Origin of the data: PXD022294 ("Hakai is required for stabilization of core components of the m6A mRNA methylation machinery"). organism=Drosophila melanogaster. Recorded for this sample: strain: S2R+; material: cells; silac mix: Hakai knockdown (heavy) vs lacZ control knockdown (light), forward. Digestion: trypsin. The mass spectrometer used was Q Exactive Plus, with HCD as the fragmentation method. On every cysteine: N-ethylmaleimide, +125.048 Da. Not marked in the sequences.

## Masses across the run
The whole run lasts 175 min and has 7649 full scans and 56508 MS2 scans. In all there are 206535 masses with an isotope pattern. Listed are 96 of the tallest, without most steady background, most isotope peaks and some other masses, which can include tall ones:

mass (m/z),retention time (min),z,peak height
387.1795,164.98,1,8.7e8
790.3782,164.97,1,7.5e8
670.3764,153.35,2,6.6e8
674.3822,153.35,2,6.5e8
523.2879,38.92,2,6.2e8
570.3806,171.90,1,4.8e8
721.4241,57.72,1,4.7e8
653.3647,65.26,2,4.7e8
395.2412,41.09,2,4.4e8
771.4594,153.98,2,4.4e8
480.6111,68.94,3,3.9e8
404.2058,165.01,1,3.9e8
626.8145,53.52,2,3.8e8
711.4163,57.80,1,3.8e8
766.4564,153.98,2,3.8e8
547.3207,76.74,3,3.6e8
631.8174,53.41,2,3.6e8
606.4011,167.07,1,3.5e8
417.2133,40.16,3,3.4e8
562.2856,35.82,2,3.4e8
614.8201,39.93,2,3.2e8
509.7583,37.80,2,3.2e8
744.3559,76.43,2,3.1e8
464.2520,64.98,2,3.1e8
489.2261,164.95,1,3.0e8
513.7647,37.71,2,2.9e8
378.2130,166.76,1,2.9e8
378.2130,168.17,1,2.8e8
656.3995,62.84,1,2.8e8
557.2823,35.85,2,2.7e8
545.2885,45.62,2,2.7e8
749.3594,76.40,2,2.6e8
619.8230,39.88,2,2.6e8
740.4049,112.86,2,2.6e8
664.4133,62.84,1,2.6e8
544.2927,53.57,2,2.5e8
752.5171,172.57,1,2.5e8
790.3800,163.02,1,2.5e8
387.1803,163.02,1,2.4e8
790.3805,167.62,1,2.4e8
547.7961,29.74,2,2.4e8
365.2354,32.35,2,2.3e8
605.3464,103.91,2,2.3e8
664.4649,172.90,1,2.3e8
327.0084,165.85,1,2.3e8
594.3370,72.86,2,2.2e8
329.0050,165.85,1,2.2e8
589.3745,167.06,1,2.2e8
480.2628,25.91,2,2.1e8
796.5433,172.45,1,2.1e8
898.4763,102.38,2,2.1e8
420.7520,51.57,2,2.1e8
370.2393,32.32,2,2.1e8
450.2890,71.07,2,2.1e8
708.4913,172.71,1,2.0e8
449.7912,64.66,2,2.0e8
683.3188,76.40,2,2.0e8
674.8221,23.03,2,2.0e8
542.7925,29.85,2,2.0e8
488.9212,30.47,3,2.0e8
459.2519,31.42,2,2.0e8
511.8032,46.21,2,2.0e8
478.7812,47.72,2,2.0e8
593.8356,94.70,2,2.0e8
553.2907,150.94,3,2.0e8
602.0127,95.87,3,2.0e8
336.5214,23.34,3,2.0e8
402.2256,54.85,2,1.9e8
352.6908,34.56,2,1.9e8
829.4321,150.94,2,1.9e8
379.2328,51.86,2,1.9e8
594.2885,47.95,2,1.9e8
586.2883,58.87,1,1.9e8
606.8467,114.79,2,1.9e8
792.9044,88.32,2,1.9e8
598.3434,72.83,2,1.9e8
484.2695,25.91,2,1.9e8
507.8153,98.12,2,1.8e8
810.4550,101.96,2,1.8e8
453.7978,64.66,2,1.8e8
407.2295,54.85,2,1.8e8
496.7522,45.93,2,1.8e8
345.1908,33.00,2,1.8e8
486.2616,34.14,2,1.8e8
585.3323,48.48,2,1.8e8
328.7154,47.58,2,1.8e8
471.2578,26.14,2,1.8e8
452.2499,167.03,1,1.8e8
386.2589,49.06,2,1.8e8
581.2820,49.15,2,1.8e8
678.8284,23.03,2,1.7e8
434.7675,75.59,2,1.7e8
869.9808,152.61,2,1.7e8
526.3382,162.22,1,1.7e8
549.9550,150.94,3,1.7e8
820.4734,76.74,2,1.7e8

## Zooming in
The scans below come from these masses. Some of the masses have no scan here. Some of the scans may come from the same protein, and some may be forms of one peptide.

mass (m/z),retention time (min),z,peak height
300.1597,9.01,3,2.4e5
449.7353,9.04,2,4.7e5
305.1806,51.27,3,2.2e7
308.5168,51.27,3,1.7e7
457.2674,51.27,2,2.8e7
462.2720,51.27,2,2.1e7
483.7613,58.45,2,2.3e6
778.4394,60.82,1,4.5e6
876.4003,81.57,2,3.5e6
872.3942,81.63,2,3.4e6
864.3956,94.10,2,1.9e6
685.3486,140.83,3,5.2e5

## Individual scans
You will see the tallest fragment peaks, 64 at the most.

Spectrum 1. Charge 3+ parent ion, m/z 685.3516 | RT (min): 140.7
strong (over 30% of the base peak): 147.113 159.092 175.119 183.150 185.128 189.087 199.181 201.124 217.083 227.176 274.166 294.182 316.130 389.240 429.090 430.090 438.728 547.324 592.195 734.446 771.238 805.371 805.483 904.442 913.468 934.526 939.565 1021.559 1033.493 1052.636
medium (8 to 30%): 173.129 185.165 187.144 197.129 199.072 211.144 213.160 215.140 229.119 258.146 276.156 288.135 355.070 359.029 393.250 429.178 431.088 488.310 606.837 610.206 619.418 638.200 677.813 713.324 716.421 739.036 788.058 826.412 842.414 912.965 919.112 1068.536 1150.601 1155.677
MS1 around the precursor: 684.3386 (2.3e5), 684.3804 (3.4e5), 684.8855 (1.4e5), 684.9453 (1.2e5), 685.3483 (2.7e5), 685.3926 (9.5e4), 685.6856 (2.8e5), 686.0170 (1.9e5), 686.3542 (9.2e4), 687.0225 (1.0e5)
Best hit: SELKEW[+31.9898]VESEADLLVFK (0.85); or something unlisted (0.15)
Assigned peaks: 147.113 -> y1; 159.092 -> immonium W; 189.087 -> a2; 197.129 -> y3^2; 199.072 -> b2-H2O; 217.083 -> b2; 294.182 -> y2; 393.250 -> y3; 619.418 -> y5; 734.446 -> y6; 805.371 -> b6; 805.483 -> y7; 904.442 -> b7; 934.526 -> y8; 1021.559 -> y9; 1033.493 -> b8; 1150.601 -> y10

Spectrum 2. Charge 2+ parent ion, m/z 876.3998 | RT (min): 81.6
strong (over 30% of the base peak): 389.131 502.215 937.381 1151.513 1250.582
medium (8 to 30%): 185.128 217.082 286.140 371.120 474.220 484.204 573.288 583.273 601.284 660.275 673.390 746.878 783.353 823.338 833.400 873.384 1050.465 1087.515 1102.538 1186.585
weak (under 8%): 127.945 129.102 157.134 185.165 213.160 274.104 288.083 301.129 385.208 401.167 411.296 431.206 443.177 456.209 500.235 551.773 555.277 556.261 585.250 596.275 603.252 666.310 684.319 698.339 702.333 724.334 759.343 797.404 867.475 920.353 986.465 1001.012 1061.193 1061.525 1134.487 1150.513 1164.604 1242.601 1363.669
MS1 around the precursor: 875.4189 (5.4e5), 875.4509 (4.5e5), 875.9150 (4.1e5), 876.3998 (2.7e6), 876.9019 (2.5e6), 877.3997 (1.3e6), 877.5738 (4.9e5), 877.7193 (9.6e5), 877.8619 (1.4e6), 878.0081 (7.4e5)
Best hit: TDGDLVTLNYGGDM[+15.9949]EK[+8.0142] (0.99)
Assigned peaks: 185.165 -> int(LV-CO); 213.160 -> int(LV); 217.082 -> b2; 274.104 -> b3; 286.140 -> int(GDL); 288.083 -> int(DGD); 371.120 -> b4-H2O; 385.208 -> int(GDLV); 389.131 -> b4; 401.167 -> int(DGDL); 431.206 -> y3; 474.220 -> a5; 484.204 -> b5-H2O; 502.215 -> b5; 573.288 -> a6; 583.273 -> b6-H2O; 596.275 -> y6-CH4SO; 601.284 -> b6; 603.252 -> y5; 660.275 -> y6; 684.319 -> b7-H2O; 702.333 -> b7; 759.343 -> y7-CH4SO; 797.404 -> b8-H2O; 823.338 -> y7; 873.384 -> y8-CH4SO; 920.353 -> y8-NH3; 937.381 -> y8; 986.465 -> y9-CH4SO; 1050.465 -> y9; 1087.515 -> y10-CH4SO; 1134.487 -> y10-NH3; 1151.513 -> y10; 1186.585 -> y11-CH4SO; 1250.582 -> y11; 1363.669 -> y12

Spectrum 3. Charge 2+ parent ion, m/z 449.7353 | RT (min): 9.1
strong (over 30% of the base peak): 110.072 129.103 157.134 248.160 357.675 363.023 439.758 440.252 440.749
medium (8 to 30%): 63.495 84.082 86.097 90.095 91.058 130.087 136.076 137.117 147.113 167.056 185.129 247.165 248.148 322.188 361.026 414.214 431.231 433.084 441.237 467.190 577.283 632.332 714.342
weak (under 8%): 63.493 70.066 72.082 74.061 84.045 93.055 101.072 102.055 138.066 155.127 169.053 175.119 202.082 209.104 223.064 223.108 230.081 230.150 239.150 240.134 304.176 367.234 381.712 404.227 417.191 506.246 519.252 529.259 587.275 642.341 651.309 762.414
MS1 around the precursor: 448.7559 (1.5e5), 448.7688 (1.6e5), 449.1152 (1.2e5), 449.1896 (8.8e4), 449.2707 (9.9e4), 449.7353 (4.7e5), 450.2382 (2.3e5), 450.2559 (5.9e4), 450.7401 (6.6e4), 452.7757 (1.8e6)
Best hit: ALHAEETK (0.99)
Assigned peaks: 74.061 -> immonium T; 84.045 -> immonium E-H2O; 84.082 -> immonium K-NH3; 86.097 -> immonium L/I; 102.055 -> immonium E; 110.072 -> immonium H; 129.103 -> y1-H2O; 130.087 -> y1-NH3; 147.113 -> y1; 157.134 -> a2; 185.129 -> b2; 230.150 -> y2-H2O; 248.160 -> y2; 304.176 -> b3-H2O; 322.188 -> b3; 357.675 -> y6^2; 414.214 -> y7^2; 467.190 -> int(HAEE); 506.246 -> y4; 577.283 -> y5; 651.309 -> b6; 714.342 -> y6

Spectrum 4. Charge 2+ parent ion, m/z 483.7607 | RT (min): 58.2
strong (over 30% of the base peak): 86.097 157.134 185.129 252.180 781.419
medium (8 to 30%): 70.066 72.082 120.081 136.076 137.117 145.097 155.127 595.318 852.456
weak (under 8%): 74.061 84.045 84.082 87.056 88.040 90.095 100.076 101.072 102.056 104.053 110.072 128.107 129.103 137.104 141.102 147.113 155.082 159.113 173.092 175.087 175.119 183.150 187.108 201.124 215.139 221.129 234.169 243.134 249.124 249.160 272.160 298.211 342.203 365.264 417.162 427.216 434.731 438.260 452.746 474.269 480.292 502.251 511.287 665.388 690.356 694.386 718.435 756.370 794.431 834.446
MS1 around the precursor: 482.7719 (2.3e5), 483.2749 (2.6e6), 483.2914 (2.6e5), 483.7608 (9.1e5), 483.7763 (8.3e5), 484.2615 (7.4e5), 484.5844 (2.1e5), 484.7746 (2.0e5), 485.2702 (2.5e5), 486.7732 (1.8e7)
Best hit: ATENLWPK[+8.0142] (0.99)
Assigned peaks: 70.066 -> immonium P; 74.061 -> immonium T; 84.045 -> immonium E-H2O; 86.097 -> immonium L/I; 87.056 -> immonium N; 102.056 -> immonium E; 137.117 -> y1-H2O; 145.097 -> a2; 155.082 -> b2-H2O; 155.127 -> y1; 173.092 -> b2; 234.169 -> y2-H2O; 252.180 -> y2; 438.260 -> y3; 665.388 -> y5; 794.431 -> y6

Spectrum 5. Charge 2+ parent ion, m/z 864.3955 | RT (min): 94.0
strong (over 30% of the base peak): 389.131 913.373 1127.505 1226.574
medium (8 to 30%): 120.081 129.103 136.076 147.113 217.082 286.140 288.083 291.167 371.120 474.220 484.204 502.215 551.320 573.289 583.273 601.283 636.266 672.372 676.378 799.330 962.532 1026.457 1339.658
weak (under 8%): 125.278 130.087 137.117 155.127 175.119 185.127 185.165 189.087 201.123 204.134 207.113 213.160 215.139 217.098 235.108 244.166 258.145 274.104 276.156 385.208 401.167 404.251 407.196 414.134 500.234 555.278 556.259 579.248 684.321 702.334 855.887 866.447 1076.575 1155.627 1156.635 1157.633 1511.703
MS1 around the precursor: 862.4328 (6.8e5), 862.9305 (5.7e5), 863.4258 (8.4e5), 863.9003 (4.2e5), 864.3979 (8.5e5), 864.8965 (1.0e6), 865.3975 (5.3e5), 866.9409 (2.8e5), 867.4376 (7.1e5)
Relative to scan 2, this peptide measures about 24.01 Da lighter. Shared peaks include scan 2's b2, b3, b4, b5, b6 and b7. Moved by the same mass: scan 2's y3 to 407.196, y5 to 579.248, y6 to 636.266, y7 to 799.330, y8 to 913.373.
Best hit: TDGDLVTLNYGGDMEK (0.99)
Assigned peaks: 129.103 -> y1-H2O; 130.087 -> y1-NH3; 136.076 -> immonium Y; 147.113 -> y1; 185.165 -> int(LV-CO); 189.087 -> a2; 201.123 -> int(VT); 213.160 -> int(LV); 215.139 -> int(TL); 217.082 -> b2; 258.145 -> y2-H2O; 274.104 -> b3; 276.156 -> y2; 286.140 -> int(GDL); 288.083 -> int(DGD); 371.120 -> b4-H2O; 385.208 -> int(GDLV); 389.131 -> b4; 401.167 -> int(DGDL); 407.196 -> y3; 474.220 -> a5; 484.204 -> b5-H2O; 502.215 -> b5; 573.289 -> a6; 579.248 -> y5; 583.273 -> b6-H2O; 601.283 -> b6; 636.266 -> y6; 684.321 -> b7-H2O; 702.334 -> b7; 799.330 -> y7; 855.887 -> parent-NH3^2; 913.373 -> y8; 1026.457 -> y9; 1127.505 -> y10; 1226.574 -> y11; 1339.658 -> y12; 1511.703 -> y14

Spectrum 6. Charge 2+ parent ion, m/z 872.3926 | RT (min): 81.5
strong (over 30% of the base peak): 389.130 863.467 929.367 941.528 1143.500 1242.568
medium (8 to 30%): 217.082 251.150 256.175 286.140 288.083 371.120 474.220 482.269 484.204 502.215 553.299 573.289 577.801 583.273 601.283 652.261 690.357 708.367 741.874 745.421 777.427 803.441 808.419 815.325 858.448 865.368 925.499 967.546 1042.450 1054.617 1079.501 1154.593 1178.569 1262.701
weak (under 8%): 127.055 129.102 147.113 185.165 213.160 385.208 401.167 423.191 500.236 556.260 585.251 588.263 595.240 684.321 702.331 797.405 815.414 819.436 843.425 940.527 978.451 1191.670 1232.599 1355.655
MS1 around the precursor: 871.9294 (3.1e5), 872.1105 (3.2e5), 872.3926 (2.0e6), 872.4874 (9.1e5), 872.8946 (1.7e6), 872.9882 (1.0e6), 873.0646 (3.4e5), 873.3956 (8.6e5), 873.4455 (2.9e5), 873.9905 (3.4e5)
Against scan 2, the neutral mass is about 8.01 Da lighter. Shared peaks include scan 2's b2, b4, b5, b6 and b7. Moved by the same mass: scan 2's y3 to 423.191, y5 to 595.240, y6 to 652.261, y7 to 815.325, y8 to 929.367.
Best hit: TDGDLVTLNYGGDM[+15.9949]EK (0.99)
Assigned peaks: 129.102 -> y1-H2O; 147.113 -> y1; 185.165 -> int(LV-CO); 213.160 -> int(LV); 217.082 -> b2; 286.140 -> int(GDL); 288.083 -> int(DGD); 371.120 -> b4-H2O; 385.208 -> int(GDLV); 389.130 -> b4; 401.167 -> int(DGDL); 423.191 -> y3; 474.220 -> a5; 484.204 -> b5-H2O; 502.215 -> b5; 573.289 -> a6; 583.273 -> b6-H2O; 588.263 -> y6-CH4SO; 595.240 -> y5; 601.283 -> b6; 652.261 -> y6; 684.321 -> b7-H2O; 702.331 -> b7; 797.405 -> b8-H2O; 815.325 -> y7; 815.414 -> b8; 865.368 -> y8-CH4SO; 929.367 -> y8; 978.451 -> y9-CH4SO; 1042.450 -> y9; 1079.501 -> y10-CH4SO; 1143.500 -> y10; 1178.569 -> y11-CH4SO; 1242.568 -> y11; 1355.655 -> y12

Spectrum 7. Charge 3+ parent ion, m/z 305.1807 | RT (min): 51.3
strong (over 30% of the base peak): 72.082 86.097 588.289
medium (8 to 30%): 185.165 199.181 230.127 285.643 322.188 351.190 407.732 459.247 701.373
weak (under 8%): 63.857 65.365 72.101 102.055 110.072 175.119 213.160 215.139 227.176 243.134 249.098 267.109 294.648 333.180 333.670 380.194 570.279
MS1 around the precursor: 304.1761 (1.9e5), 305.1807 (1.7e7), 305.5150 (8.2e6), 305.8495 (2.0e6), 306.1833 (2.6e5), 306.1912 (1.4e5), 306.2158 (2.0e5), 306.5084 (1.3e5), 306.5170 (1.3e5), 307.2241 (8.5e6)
Best hit: VLLEHFR (0.99)
Assigned peaks: 72.082 -> immonium V; 86.097 -> immonium L/I; 102.055 -> immonium E; 110.072 -> immonium H; 175.119 -> y1; 185.165 -> a2; 199.181 -> int(LL-CO); 213.160 -> b2; 215.139 -> int(LE-CO); 227.176 -> int(LL); 230.127 -> y3^2; 243.134 -> int(LE); 249.098 -> int(EH-H2O); 267.109 -> int(EH); 285.643 -> y4-H2O^2; 294.648 -> y4^2; 322.188 -> y2; 351.190 -> y5^2; 380.194 -> int(LEH); 407.732 -> y6^2; 459.247 -> y3; 570.279 -> y4-H2O; 588.289 -> y4; 701.373 -> y5

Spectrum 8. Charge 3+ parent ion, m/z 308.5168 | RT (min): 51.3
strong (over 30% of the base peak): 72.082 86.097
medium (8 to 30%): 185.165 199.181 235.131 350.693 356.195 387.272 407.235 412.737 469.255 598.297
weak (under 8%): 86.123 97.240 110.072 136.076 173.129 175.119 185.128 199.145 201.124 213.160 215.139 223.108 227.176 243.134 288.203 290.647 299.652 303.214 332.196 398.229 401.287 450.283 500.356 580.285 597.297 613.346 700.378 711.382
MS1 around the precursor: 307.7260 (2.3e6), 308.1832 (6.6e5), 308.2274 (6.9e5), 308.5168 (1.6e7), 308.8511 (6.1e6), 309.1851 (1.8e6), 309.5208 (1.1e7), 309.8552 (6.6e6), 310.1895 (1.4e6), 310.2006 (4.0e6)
Against scan 7, the neutral mass is about 10.01 Da heavier. The peaks in common include that scan's b2. Shifted by that mass, divided by the ion's charge: that scan's y1 to 185.128, y2 to 332.196, y3 to 469.255, y3^2 to 235.131, y4 to 598.297.
Best hit: VLLEHFR[+10.0083] (0.99)
Assigned peaks: 72.082 -> immonium V; 86.097 -> immonium L/I; 110.072 -> immonium H; 185.128 -> y1; 185.165 -> a2; 199.181 -> int(LL-CO); 213.160 -> b2; 215.139 -> int(LE-CO); 227.176 -> int(LL); 235.131 -> y3^2; 243.134 -> int(LE); 290.647 -> y4-H2O^2; 299.652 -> y4^2; 332.196 -> y2; 356.195 -> y5^2; 412.737 -> y6^2; 469.255 -> y3; 580.285 -> y4-H2O; 598.297 -> y4; 711.382 -> y5

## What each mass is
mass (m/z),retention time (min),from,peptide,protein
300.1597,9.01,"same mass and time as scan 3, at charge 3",ALHAEETK,Endoplasmic reticulum lectin 1 (Q9VKC7)
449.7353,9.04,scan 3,ALHAEETK,Endoplasmic reticulum lectin 1 (Q9VKC7)
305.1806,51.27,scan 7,VLLEHFR,Endoplasmic reticulum lectin 1 (Q9VKC7)
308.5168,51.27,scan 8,VLLEHFR[+10.0083],Endoplasmic reticulum lectin 1 (Q9VKC7)
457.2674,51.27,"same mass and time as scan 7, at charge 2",VLLEHFR,Endoplasmic reticulum lectin 1 (Q9VKC7)
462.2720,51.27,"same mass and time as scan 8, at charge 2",VLLEHFR[+10.0083],Endoplasmic reticulum lectin 1 (Q9VKC7)
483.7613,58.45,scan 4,ATENLWPK[+8.0142],Endoplasmic reticulum lectin 1 (Q9VKC7)
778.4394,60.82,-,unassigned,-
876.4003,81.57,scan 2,TDGDLVTLNYGGDM[+15.9949]EK[+8.0142],Endoplasmic reticulum lectin 1 (Q9VKC7)
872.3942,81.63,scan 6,TDGDLVTLNYGGDM[+15.9949]EK,Endoplasmic reticulum lectin 1 (Q9VKC7)
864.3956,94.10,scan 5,TDGDLVTLNYGGDMEK,Endoplasmic reticulum lectin 1 (Q9VKC7)
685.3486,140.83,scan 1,SELKEW[+31.9898]VESEADLLVFK,Endoplasmic reticulum lectin 1 (Q9VKC7)

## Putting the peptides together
- Scans 1, 2, 3, 4, 5, 6, 7 and 8: 5 peptides of Endoplasmic reticulum lectin 1 (Dmel\CG6766, Q9VKC7). These scans cover residues 236-243, 265-281 and 284-314 of its 525 residues.